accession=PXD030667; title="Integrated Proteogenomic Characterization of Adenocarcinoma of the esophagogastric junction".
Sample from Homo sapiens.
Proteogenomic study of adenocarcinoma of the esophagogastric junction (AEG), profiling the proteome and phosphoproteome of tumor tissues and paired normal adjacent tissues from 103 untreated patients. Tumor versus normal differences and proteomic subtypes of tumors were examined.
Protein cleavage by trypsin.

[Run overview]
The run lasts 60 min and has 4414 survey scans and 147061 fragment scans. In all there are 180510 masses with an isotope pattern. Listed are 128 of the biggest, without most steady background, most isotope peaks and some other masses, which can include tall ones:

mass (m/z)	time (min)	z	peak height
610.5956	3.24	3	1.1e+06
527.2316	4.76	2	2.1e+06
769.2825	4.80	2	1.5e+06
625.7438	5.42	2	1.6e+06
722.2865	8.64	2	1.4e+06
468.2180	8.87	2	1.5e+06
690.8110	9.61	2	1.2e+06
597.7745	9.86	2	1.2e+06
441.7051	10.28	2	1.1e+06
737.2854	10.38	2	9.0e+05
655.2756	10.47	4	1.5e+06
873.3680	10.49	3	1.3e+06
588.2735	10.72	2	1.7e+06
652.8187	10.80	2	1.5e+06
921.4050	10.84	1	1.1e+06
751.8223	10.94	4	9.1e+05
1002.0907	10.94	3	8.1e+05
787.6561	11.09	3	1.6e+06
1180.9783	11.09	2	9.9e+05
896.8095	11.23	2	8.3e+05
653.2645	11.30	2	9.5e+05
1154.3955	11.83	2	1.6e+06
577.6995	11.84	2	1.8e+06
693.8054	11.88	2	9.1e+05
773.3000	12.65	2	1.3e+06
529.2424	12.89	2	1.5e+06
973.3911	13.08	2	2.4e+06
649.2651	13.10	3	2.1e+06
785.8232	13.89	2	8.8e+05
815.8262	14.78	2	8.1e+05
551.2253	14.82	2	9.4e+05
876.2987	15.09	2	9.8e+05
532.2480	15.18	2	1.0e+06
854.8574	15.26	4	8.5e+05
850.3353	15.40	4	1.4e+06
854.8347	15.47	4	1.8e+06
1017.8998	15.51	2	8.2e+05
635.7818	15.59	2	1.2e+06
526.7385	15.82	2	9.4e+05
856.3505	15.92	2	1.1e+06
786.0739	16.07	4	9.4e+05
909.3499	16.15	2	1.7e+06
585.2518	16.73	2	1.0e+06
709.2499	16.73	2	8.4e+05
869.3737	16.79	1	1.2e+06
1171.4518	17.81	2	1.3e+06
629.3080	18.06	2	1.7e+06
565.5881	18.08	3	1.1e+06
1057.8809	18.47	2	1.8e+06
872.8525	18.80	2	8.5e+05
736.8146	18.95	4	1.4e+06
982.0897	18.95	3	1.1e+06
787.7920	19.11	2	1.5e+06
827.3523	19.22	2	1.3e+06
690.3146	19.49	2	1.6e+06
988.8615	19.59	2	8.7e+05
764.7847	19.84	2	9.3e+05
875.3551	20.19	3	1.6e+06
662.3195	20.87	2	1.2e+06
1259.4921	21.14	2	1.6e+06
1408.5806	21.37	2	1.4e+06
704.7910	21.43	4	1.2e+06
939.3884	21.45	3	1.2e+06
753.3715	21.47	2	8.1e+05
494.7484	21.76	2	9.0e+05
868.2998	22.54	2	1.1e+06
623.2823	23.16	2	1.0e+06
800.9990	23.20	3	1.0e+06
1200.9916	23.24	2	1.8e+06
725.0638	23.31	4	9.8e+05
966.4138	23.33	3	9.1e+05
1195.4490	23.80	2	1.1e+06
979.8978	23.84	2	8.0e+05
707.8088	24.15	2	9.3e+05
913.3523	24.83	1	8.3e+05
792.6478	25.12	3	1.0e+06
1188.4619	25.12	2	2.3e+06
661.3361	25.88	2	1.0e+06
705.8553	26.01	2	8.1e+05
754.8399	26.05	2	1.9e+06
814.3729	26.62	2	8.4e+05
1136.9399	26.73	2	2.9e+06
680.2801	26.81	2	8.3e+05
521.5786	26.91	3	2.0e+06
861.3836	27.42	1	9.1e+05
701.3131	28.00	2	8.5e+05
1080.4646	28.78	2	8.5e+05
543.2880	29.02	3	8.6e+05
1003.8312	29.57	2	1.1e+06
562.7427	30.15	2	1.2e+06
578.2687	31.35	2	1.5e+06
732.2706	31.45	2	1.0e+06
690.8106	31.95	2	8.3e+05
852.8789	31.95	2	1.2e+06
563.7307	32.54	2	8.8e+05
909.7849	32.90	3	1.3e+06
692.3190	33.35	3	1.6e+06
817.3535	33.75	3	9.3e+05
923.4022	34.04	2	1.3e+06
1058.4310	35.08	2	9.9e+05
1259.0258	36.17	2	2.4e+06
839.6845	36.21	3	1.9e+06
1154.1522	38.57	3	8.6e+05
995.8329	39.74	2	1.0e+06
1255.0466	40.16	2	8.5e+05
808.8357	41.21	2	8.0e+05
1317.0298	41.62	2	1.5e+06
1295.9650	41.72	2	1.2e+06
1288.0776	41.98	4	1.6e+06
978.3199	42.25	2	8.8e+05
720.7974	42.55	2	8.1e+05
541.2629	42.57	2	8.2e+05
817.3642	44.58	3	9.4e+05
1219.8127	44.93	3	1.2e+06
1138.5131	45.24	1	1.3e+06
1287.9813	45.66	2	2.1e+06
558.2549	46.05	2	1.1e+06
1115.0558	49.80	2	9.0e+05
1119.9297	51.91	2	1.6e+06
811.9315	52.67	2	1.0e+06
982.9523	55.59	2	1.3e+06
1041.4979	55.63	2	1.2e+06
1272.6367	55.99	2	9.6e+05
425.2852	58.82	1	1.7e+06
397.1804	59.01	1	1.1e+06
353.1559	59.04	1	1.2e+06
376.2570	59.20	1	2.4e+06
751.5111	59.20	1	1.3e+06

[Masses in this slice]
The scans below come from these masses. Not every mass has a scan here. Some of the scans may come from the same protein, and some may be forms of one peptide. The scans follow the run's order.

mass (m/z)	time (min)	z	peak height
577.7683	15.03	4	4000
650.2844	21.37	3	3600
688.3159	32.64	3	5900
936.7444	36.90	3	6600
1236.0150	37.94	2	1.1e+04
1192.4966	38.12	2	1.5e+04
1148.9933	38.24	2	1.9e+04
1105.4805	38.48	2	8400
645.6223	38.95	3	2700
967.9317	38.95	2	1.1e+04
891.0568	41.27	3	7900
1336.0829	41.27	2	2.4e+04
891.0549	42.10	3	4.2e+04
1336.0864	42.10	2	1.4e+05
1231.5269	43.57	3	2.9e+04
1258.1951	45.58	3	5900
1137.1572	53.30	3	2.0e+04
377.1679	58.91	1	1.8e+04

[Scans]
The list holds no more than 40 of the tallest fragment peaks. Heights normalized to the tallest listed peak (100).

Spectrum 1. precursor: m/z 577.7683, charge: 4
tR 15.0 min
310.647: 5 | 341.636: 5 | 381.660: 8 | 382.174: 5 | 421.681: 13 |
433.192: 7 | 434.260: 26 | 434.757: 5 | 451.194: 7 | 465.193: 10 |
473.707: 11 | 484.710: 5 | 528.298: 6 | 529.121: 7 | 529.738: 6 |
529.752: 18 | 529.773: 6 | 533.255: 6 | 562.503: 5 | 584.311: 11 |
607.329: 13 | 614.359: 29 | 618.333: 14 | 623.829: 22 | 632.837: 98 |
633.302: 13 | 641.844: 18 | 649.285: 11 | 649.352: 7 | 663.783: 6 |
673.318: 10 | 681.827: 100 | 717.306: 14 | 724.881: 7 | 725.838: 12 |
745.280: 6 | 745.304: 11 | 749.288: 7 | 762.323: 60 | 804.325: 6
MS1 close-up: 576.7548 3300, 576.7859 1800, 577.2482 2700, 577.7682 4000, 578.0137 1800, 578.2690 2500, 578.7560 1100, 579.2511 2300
Possible sequences:
* GTHHSQNPSPGSSS(ph)PRPSVVGR (confidence 65%)
* GTHHSQNPSPGSS(ph)SPRPSVVGR (confidence 15%)
* GTHHSQNPSPGS(ph)SSPRPSVVGR (confidence 10%)
Protein: Rotatin (RTTN, Q86VV8)
Fragment assignments (top candidate): y6 = 614.36 | y8 2+ = 434.26 | y12 2+ = 633.30 | y13 2+ = 681.83 | b4 = 433.19 | b7 = 762.32 | b9 2+ = 473.71 | y12-H3PO4 2+ = 584.31 | y13-H3PO4 2+ = 632.84 | y13-NH3 2+ = 673.32 | y15-H3PO4 2+ = 724.88 | b7-NH3 = 745.30 | b8-NH3 2+ = 421.68 | b9-NH3 2+ = 465.19

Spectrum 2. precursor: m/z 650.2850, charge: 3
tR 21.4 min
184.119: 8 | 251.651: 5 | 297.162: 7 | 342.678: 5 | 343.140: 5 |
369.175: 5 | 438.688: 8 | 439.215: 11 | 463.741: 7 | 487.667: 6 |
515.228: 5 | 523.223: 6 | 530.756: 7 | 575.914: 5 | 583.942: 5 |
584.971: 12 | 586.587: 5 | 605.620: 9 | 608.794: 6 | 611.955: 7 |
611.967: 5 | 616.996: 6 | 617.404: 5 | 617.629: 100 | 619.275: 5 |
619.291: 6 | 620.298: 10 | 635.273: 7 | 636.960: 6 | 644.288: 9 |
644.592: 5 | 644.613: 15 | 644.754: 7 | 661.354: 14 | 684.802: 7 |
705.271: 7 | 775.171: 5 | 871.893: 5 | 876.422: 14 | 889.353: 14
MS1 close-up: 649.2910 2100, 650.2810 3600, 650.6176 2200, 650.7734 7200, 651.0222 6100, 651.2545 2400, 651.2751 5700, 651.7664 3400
Possible sequences:
* TRS(ph)RS(ph)PESQVIGENTK (confidence 30%)
* T(ph)RSRS(ph)PESQVIGENTK (confidence 15%)
* TRSRS(ph)PES(ph)QVIGENTK (confidence 5%)
Protein: Isoform 2 of Zinc finger Ran-binding domain-containing protein 2 (ZRANB2, O95218-2), if the peptide is right
Fragment assignments (top candidate): y6 = 661.35 | y12 2+ = 684.80 | b10 2+ = 644.75 | b7-H3PO4 2+ = 438.69 | precursor-H3PO4 3+ = 617.63 | precursor-H2O 3+ = 644.29 | precursor-NH3 3+ = 644.61

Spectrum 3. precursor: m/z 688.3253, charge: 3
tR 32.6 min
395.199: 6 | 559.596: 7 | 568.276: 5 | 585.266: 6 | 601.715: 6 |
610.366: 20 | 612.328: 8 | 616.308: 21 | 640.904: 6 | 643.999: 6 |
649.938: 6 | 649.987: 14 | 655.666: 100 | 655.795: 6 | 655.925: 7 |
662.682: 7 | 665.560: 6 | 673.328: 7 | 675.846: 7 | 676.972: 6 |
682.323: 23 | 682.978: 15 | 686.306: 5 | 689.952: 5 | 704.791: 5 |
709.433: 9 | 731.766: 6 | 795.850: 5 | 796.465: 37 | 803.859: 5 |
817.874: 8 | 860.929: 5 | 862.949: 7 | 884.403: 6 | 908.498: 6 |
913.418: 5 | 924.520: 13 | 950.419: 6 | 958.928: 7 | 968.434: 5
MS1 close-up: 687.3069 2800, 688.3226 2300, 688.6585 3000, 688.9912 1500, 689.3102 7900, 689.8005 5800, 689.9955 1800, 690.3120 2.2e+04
Possible sequences:
* KDSVWGS(ph)GGGQQSVNHLVK (confidence 98%)
Protein: Programmed cell death protein 4 (PDCD4, Q53EL6)
Fragment assignments: y5 = 610.37 | y6 = 709.43 | y7 = 796.47 | y8 = 924.52 | y12 2+ = 612.33 | b5 = 616.31 | b6 = 673.33 | b18 2+ = 958.93 | b10-H3PO4 = 913.42 | b12-H3PO4 2+ = 585.27 | b18-NH3 2+ = 950.42 | precursor-H3PO4 3+ = 655.67 | precursor-H2O 3+ = 682.32

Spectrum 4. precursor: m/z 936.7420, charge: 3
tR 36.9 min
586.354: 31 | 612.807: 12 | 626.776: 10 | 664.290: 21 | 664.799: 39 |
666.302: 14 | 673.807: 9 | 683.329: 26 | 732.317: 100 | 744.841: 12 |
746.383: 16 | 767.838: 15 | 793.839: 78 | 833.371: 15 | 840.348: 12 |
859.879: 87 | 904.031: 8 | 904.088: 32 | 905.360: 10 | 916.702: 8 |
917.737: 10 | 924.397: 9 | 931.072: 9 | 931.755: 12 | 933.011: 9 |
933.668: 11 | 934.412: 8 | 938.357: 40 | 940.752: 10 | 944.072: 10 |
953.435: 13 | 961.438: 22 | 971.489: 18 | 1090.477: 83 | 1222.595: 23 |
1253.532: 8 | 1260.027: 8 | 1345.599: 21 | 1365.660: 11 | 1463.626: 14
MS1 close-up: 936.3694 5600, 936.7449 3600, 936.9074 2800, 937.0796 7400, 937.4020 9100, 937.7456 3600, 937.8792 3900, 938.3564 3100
Possible sequences:
* HSISSSSFGAEPSAPGGGGS(ph)PGAC(cam)PALGTK (confidence 90%)
Protein: Reticulon-3 (RTN3, O95197)
Fragment assignments: y6 = 586.35 | y7 = 746.38 | y10 = 971.49 | y13 2+ = 626.78 | y16 = 1463.63 | y16 2+ = 732.32 | y17 2+ = 767.84 | y19 2+ = 859.88 | y20 2+ = 924.40 | b8 = 833.37 | b10 = 961.44 | b11 = 1090.48 | b14 = 1345.60 | y16-H3PO4 = 1365.66 | y16-H3PO4 2+ = 683.33 | b14-H2O 2+ = 664.29 | precursor-H3PO4 3+ = 904.09 | precursor-NH3 3+ = 931.07

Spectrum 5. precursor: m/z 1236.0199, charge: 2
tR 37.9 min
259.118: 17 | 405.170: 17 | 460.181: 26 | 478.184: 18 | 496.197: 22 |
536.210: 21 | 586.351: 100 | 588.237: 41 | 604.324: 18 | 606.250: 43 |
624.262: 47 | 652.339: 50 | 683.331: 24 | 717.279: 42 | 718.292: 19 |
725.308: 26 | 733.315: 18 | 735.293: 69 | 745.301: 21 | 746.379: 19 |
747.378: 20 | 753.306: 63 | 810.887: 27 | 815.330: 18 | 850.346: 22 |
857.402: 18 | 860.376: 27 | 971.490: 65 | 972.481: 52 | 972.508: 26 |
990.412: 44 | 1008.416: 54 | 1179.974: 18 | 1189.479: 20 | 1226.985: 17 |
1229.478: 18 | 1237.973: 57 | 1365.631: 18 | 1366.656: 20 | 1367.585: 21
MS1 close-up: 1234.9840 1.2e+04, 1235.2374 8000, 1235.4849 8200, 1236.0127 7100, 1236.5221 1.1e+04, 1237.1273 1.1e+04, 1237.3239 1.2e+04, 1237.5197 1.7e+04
Against scan 4, the neutral mass is about 337.18 Da lighter. Recurring here: scan 4's y6, y7 and y10. Moved by the same mass: scan 4's b8 to 496.20 (b5 here), b10 to 624.26 (b7 here), b11 to 753.31 (b8 here), b14 to 1008.42 (b11 here).
Possible sequences:
* SSSSFGAEPSAPGGGGS(ph)PGAC(cam)PALGTK (confidence 90%)
Protein: Reticulon-3 (RTN3, O95197)
Fragment assignments: y6 = 586.35 | y7 = 746.38 | y10 = 971.49 | b5 = 496.20 | b7 = 624.26 | b8 = 753.31 | b9 = 850.35 | b11 = 1008.42 | y9-NH3 = 857.40 | y16-H3PO4 = 1365.63 | y16-H3PO4 2+ = 683.33 | y19-H3PO4 2+ = 810.89 | b5-H2O = 478.18 | b7-H2O = 606.25 | b8-H2O = 735.29 | b11-H2O = 990.41 | a8 = 725.31 | int(FGAE) = 405.17

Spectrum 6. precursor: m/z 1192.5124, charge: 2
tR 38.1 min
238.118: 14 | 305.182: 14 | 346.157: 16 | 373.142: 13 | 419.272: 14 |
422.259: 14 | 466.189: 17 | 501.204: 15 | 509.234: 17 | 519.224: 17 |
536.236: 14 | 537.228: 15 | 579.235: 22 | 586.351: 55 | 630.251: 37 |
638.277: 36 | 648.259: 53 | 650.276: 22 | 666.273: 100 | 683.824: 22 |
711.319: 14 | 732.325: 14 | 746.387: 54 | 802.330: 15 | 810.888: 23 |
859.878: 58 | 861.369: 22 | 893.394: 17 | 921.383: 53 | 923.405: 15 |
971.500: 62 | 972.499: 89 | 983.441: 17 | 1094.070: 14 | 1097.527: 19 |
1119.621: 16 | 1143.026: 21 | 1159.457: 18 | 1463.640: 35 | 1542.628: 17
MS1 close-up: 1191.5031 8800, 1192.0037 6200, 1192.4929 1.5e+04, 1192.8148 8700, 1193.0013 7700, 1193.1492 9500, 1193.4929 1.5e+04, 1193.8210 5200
Against scan 5, the neutral mass is about 87.01 Da lighter. Recurring here: scan 5's y6, y7 and y10. Moved by the same mass: that scan's b11 to 921.38 (b10 here).
Possible sequences:
* SSSFGAEPSAPGGGGS(ph)PGAC(cam)PALGTK (confidence 90%)
Protein: Reticulon-3 (RTN3, O95197)
Fragment assignments: y3 = 305.18 | y6 = 586.35 | y7 = 746.39 | y10 = 971.50 | y16 = 1463.64 | y16 2+ = 732.33 | y19 2+ = 859.88 | b5 = 466.19 | b6 = 537.23 | b7 = 666.27 | b10 = 921.38 | y12-H3PO4 = 1097.53 | y19-H3PO4 2+ = 810.89 | b6-H2O = 519.22 | b7-H2O = 648.26 | a6 = 509.23 | a7 = 638.28

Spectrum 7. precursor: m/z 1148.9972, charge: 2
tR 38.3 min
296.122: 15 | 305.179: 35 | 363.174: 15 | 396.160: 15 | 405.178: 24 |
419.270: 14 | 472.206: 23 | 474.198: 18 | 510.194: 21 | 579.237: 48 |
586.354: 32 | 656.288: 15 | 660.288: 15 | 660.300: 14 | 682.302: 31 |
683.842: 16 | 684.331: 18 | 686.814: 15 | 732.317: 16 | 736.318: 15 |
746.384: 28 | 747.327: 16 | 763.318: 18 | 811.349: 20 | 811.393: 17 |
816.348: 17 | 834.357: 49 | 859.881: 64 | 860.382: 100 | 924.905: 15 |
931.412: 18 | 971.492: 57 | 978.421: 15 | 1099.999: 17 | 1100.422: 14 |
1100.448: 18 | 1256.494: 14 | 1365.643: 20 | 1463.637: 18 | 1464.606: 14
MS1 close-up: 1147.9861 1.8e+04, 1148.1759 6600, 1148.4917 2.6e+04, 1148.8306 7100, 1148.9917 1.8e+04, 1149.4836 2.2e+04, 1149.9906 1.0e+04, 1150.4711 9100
Against scan 6, this peptide measures about 87.03 Da lighter. The peaks in common include that scan's y3, y6, y7, y10, y16, y16 2+ and y19 2+. Shifted by that mass: that scan's b7 to 579.24 (b6 here), b10 to 834.36 (b9 here).
Possible sequences:
* SSFGAEPSAPGGGGS(ph)PGAC(cam)PALGTK (confidence 90%)
Protein: Reticulon-3 (RTN3, O95197)
Fragment assignments: y3 = 305.18 | y6 = 586.35 | y7 = 746.38 | y10 = 971.49 | y16 = 1463.64 | y16 2+ = 732.32 | y18 2+ = 811.35 | y19 2+ = 859.88 | b6 = 579.24 | b8 = 763.32 | b9 = 834.36 | b10 = 931.41 | y16-H3PO4 = 1365.64 | b9-H2O = 816.35 | precursor-H3PO4 2+ = 1100.00 | y19 2+ isotope = 860.38

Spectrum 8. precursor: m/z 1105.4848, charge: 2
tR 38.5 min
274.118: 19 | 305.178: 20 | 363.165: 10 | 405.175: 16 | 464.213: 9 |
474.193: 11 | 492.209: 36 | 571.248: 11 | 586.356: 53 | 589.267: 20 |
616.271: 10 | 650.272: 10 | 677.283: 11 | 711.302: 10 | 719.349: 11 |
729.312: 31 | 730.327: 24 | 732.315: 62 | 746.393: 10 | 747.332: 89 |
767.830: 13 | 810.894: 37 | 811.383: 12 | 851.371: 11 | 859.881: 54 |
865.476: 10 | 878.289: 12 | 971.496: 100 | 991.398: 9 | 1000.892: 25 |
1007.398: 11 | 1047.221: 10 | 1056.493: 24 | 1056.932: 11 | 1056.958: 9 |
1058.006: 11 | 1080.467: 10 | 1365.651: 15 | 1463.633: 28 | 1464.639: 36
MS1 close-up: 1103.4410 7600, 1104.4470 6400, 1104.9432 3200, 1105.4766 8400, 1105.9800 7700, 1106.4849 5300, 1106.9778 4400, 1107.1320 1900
Against scan 7, the neutral mass is about 87.02 Da lighter. The peaks in common include scan 7's y3, y6, y7, y10, y16, y16 2+ and y19 2+. Shifted by that mass, divided by the ion's charge: that scan's b6 to 492.21 (b5 here), b9 to 747.33 (b8 here), y18 2+ to 767.83 (y17 2+ here).
Possible sequences:
* SFGAEPSAPGGGGS(ph)PGAC(cam)PALGTK (confidence 90%)
Protein: Reticulon-3 (RTN3, O95197)
Fragment assignments: y3 = 305.18 | y6 = 586.36 | y7 = 746.39 | y10 = 971.50 | y16 = 1463.63 | y16 2+ = 732.32 | y17 2+ = 767.83 | y19 2+ = 859.88 | b4 = 363.17 | b5 = 492.21 | b6 = 589.27 | b8 = 747.33 | y16-H3PO4 = 1365.65 | y19-H3PO4 2+ = 810.89 | y19-NH3 2+ = 851.37 | b3-H2O = 274.12 | b5-H2O = 474.19 | b6-H2O = 571.25 | b8-H2O = 729.31 | a5 = 464.21 | precursor-H3PO4 2+ = 1056.49 | int(FGAE) = 405.18 | y16 isotope = 1464.64

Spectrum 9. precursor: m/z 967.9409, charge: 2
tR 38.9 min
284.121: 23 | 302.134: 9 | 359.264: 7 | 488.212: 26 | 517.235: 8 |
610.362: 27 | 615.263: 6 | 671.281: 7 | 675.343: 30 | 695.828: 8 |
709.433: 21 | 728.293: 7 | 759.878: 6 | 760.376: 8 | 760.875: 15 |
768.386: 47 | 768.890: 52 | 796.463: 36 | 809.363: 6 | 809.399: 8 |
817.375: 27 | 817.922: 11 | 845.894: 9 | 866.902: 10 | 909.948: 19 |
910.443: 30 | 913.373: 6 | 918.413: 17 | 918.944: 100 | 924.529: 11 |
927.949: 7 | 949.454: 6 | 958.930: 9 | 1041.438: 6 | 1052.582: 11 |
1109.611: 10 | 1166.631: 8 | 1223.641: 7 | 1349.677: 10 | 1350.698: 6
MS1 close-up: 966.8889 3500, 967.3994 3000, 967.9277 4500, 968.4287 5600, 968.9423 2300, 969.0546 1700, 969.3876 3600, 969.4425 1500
Relative to scan 3, this peptide measures about 128.09 Da lighter. Recurring here: scan 3's y5, y6, y7 and y8. Shifted by that mass: that scan's b5 to 488.21 (b4 here).
Possible sequences:
* DSVWGS(ph)GGGQQSVNHLVK (confidence 99%)
Protein: Programmed cell death protein 4 (PDCD4, Q53EL6)
Fragment assignments: y3 = 359.26 | y5 = 610.36 | y6 = 709.43 | y7 = 796.46 | y8 = 924.53 | y9 = 1052.58 | y10 = 1109.61 | y11 = 1166.63 | y12 = 1223.64 | y13 2+ = 695.83 | y15 2+ = 817.38 | y16 2+ = 866.90 | y17 2+ = 910.44 | b3 = 302.13 | b4 = 488.21 | y14-H3PO4 = 1349.68 | y14-H3PO4 2+ = 675.34 | y15-H3PO4 2+ = 768.39 | y16-H3PO4 2+ = 817.92 | b3-H2O = 284.12 | b7-H3PO4 = 671.28 | b8-H3PO4 = 728.29 | b10-H3PO4 = 913.37 | b11-H3PO4 = 1041.44 | b17-H3PO4 2+ = 845.89 | precursor-H3PO4 2+ = 918.94 | precursor-H2O 2+ = 958.93 | y15-H3PO4 2+ isotope = 768.89

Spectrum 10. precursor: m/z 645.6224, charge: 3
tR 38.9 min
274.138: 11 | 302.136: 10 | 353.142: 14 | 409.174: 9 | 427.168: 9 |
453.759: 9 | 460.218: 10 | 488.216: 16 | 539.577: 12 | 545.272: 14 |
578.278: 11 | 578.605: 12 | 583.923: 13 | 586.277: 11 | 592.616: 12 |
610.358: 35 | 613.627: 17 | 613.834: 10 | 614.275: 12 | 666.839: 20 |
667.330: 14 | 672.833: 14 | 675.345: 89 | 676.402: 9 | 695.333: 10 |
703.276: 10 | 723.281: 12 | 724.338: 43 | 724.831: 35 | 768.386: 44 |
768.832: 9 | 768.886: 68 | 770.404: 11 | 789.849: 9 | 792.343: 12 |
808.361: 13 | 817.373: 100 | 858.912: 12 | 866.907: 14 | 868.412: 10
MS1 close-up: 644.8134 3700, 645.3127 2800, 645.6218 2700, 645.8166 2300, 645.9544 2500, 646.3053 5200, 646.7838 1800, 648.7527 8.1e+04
The same neutral mass as scan 9, at another charge and at about the same time. A modification may sit on another residue here, which would move the fragments between the two sites. The peaks in common include scan 9's b3, b4, y5, y15 2+ and y16 2+.
Possible sequences:
* DSVWGSGGGQQS(ph)VNHLVK (confidence 80%)
* DSVWGS(ph)GGGQQSVNHLVK (confidence 10%)
Protein: Programmed cell death protein 4 (PDCD4, Q53EL6)
Fragment assignments (top candidate): y5 = 610.36 | y14 2+ = 724.34 | y15 2+ = 817.37 | y16 2+ = 866.91 | y16 3+ = 578.28 | b3 = 302.14 | b4 = 488.22 | y8-H3PO4 2+ = 453.76 | y10-H2O 2+ = 586.28 | y14-H3PO4 2+ = 675.35 | y15-H3PO4 2+ = 768.39 | y15-H2O 2+ = 808.36 | a3 = 274.14 | a4 = 460.22 | y15-H3PO4 2+ isotope = 768.89

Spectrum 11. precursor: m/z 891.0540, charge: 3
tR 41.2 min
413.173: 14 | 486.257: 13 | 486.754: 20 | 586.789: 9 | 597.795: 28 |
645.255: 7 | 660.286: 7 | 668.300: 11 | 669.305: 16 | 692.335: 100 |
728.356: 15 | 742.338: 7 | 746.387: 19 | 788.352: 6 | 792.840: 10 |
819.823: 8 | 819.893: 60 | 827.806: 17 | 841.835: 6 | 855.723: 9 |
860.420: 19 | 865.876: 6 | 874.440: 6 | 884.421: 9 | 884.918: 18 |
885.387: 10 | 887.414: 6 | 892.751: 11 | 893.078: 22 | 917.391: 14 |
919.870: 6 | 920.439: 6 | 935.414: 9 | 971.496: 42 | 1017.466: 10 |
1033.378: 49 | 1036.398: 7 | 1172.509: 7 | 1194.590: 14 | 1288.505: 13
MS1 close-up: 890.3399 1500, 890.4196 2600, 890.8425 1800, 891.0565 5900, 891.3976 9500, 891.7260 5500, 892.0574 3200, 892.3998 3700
Possible sequences:
* SISSS(ph)SFGAEPSAPGGGGSPGAC(cam)PALGTK (confidence 20%)
* SISSSS(ph)FGAEPSAPGGGGSPGAC(cam)PALGTK (confidence 20%)
* S(ph)ISSSSFGAEPSAPGGGGSPGAC(cam)PALGTK (confidence 15%)
* SISS(ph)SSFGAEPSAPGGGGSPGAC(cam)PALGTK (confidence 15%)
Protein: Reticulon-3 (RTN3, O95197), if the peptide is right
Fragment assignments (top candidate): y7 = 746.39 | y9 = 874.44 | y10 = 971.50 | y10 2+ = 486.26 | y13 2+ = 586.79 | y16 2+ = 692.34 | y19 2+ = 819.89 | y20 2+ = 884.42 | b10 = 1033.38 | b13 = 1288.51 | b10-H3PO4 = 935.41 | precursor-NH3 3+ = 885.39 | y20 2+ isotope = 884.92

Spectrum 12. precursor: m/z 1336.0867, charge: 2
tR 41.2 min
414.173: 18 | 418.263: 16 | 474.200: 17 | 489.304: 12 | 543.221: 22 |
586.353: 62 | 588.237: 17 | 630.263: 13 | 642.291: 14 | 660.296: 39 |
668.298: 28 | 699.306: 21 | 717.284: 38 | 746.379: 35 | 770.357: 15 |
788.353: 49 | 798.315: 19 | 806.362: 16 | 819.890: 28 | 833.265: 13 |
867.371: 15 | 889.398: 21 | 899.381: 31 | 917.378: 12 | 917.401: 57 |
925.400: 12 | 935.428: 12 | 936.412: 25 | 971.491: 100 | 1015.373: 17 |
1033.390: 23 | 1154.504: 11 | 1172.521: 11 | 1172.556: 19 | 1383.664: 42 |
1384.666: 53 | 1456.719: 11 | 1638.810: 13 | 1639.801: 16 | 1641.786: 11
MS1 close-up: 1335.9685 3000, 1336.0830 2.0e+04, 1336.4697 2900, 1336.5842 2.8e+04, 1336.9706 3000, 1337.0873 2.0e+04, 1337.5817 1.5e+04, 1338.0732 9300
Possible sequences:
* S(ph)ISSSSFGAEPSAPGGGGSPGAC(cam)PALGTK (confidence 30%)
* SISSSS(ph)FGAEPSAPGGGGSPGAC(cam)PALGTK (confidence 25%)
* SISSS(ph)SFGAEPSAPGGGGSPGAC(cam)PALGTK (confidence 10%)
* SISS(ph)SSFGAEPSAPGGGGSPGAC(cam)PALGTK (confidence 10%)
Protein: Reticulon-3 (RTN3, O95197), if the peptide is right
Fragment assignments (top candidate): y4 = 418.26 | y5 = 489.30 | y6 = 586.35 | y7 = 746.38 | y10 = 971.49 | y13 = 1172.56 | y16 = 1383.66 | y19 = 1638.81 | y19 2+ = 819.89 | b10 = 1033.39 | b9-H3PO4 = 806.36 | b10-H3PO4 = 935.43 | b10-H2O = 1015.37 | y16 isotope = 1384.67 | y19 isotope = 1639.80

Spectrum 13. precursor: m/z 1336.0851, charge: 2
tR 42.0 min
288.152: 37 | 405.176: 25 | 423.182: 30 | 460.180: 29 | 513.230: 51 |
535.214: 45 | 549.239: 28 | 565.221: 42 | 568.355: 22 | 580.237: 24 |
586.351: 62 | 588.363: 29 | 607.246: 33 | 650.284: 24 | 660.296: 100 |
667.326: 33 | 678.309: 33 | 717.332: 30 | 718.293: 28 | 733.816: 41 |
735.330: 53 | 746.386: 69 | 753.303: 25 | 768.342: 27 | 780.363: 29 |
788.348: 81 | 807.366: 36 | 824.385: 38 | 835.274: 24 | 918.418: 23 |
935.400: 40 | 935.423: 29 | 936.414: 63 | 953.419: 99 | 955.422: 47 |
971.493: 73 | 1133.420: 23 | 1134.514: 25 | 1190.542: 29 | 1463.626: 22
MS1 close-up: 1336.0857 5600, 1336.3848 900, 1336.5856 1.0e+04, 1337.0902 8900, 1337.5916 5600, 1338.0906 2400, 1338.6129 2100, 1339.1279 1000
Against scan 4, this peptide measures about 137.05 Da lighter. The peaks in common include that scan's y6, y7, y10 and y16. Shifted by that mass: that scan's b10 to 824.39 (b9 here), b11 to 953.42 (b10 here).
Possible sequences:
* SISSSSFGAEPSAPGGGGS(ph)PGAC(cam)PALGTK (confidence 85%)
Protein: Reticulon-3 (RTN3, O95197)
Fragment assignments: y6 = 586.35 | y7 = 746.39 | y10 = 971.49 | y16 = 1463.63 | b3 = 288.15 | b6 = 549.24 | b9 = 824.39 | b10 = 953.42 | b7-H2O = 678.31 | b8-H2O = 735.33 | b10-H2O = 935.40 | b13-H2O = 1190.54 | int(FGAE) = 405.18

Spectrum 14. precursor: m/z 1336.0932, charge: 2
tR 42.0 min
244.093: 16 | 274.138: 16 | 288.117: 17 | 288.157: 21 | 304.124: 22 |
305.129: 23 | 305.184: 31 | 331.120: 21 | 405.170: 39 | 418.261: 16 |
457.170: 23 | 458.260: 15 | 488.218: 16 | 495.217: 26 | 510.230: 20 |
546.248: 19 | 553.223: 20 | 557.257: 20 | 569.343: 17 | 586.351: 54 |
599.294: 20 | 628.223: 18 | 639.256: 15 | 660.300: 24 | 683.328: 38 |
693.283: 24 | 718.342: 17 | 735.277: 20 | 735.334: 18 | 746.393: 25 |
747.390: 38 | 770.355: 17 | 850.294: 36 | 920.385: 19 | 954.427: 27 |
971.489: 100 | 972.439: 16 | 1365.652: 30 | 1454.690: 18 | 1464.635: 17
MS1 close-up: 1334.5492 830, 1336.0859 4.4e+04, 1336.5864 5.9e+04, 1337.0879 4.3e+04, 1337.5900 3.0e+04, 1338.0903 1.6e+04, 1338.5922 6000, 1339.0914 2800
Same precursor as scan 13 and at about the same time. Shared peaks include that scan's b3, y6, y7 and y10.
Possible sequences:
* SISSSSFGAEPSAPGGGGS(ph)PGAC(cam)PALGTK (confidence 75%)
Protein: Reticulon-3 (RTN3, O95197), if the peptide is right
Fragment assignments: y3 = 305.18 | y4 = 418.26 | y6 = 586.35 | y7 = 746.39 | y10 = 971.49 | b3 = 288.16 | y16-H3PO4 = 1365.65 | y16-H3PO4 2+ = 683.33 | b8-H2O = 735.33

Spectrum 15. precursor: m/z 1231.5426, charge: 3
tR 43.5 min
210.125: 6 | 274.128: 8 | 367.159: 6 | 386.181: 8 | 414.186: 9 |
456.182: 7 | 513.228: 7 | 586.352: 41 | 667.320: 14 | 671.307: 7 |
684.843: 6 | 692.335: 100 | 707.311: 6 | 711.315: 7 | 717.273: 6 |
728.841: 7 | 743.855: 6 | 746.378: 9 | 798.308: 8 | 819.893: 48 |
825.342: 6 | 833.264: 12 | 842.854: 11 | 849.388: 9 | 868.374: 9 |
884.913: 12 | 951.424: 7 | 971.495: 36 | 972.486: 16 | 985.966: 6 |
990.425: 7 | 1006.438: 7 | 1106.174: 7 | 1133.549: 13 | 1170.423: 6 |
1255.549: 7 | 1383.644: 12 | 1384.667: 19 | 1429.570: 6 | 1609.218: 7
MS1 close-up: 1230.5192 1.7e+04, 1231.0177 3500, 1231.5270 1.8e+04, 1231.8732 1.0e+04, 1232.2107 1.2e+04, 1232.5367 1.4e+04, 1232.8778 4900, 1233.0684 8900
Possible sequences:
* (ac)-AEPSAATQSHS(ph)ISSSSFGAEPSAPGGGGSPGAC(cam)PALGTK (confidence 10%)
* (ac)-AEPSAATQSHSIS(ph)SSSFGAEPSAPGGGGSPGAC(cam)PALGTK (confidence 10%)
* (ac)-AEPSAATQSHSISS(ph)SSFGAEPSAPGGGGSPGAC(cam)PALGTK (confidence 5%)
* (ac)-AEPSAATQSHSISSSS(ph)FGAEPSAPGGGGSPGAC(cam)PALGTK (confidence 5%)
Protein: Reticulon-3 (RTN3, O95197), if the peptide is right
Fragment assignments (top candidate): y6 = 586.35 | y7 = 746.38 | y10 = 971.50 | y16 = 1383.64 | y16 2+ = 692.34 | y19 2+ = 819.89 | b9-NH3 = 868.37 | b31-H2O 2+ = 1429.57

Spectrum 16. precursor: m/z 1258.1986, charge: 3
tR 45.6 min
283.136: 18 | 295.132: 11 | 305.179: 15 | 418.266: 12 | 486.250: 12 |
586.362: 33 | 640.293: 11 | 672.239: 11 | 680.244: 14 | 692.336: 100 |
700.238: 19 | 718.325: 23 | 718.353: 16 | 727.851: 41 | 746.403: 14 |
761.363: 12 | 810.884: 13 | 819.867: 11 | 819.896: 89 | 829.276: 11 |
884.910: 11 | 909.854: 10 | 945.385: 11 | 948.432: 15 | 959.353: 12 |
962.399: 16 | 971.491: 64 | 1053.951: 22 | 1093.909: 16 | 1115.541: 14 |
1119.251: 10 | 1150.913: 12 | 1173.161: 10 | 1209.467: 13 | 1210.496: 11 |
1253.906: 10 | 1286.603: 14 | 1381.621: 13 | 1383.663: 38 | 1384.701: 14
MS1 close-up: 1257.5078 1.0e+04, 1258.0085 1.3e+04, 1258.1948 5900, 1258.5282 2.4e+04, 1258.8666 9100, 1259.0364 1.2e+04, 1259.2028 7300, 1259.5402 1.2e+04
Possible sequences: no peptide assigned

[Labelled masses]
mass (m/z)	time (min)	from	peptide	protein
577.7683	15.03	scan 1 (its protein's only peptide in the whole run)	GTHHSQNPSPGSSS(ph)PRPSVVGR (site uncertain)	RTTN (rests on one peptide)
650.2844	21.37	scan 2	TRS(ph)RS(ph)PESQVIGENTK (only a guess)	ZRANB2, if the peptide is right
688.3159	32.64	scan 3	KDSVWGS(ph)GGGQQSVNHLVK	PDCD4
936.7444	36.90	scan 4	HSISSSSFGAEPSAPGGGGS(ph)PGAC(cam)PALGTK	RTN3
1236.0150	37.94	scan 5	SSSSFGAEPSAPGGGGS(ph)PGAC(cam)PALGTK	RTN3
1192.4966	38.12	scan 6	SSSFGAEPSAPGGGGS(ph)PGAC(cam)PALGTK	RTN3
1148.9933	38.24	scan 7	SSFGAEPSAPGGGGS(ph)PGAC(cam)PALGTK	RTN3
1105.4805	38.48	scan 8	SFGAEPSAPGGGGS(ph)PGAC(cam)PALGTK	RTN3
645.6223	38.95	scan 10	DSVWGSGGGQQS(ph)VNHLVK (site uncertain)	PDCD4
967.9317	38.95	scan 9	DSVWGS(ph)GGGQQSVNHLVK	PDCD4
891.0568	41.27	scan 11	SISSS(ph)SFGAEPSAPGGGGSPGAC(cam)PALGTK (only a guess)	RTN3, if the peptide is right
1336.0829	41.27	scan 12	S(ph)ISSSSFGAEPSAPGGGGSPGAC(cam)PALGTK (only a guess)	RTN3, if the peptide is right
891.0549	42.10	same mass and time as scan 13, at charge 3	SISSSSFGAEPSAPGGGGS(ph)PGAC(cam)PALGTK	RTN3
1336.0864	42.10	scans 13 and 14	SISSSSFGAEPSAPGGGGS(ph)PGAC(cam)PALGTK	RTN3
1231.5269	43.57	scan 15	(ac)-AEPSAATQSHS(ph)ISSSSFGAEPSAPGGGGSPGAC(cam)PALGTK (only a guess)	RTN3, if the peptide is right
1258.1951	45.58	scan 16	not assigned	-
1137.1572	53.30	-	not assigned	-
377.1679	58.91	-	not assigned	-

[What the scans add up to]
- Scans 3, 9 and 10: 2 peptides of Programmed cell death protein 4 (PDCD4, Q53EL6). These scans cover residues 311-329 of its 469 residues.
- Scans 4, 5, 6, 7, 8 and 13: 6 peptides of Reticulon-3 (RTN3, O95197). These scans cover residues 11-40 of its 1032 residues. Scans 11, 12, 14 and 15 may belong here too.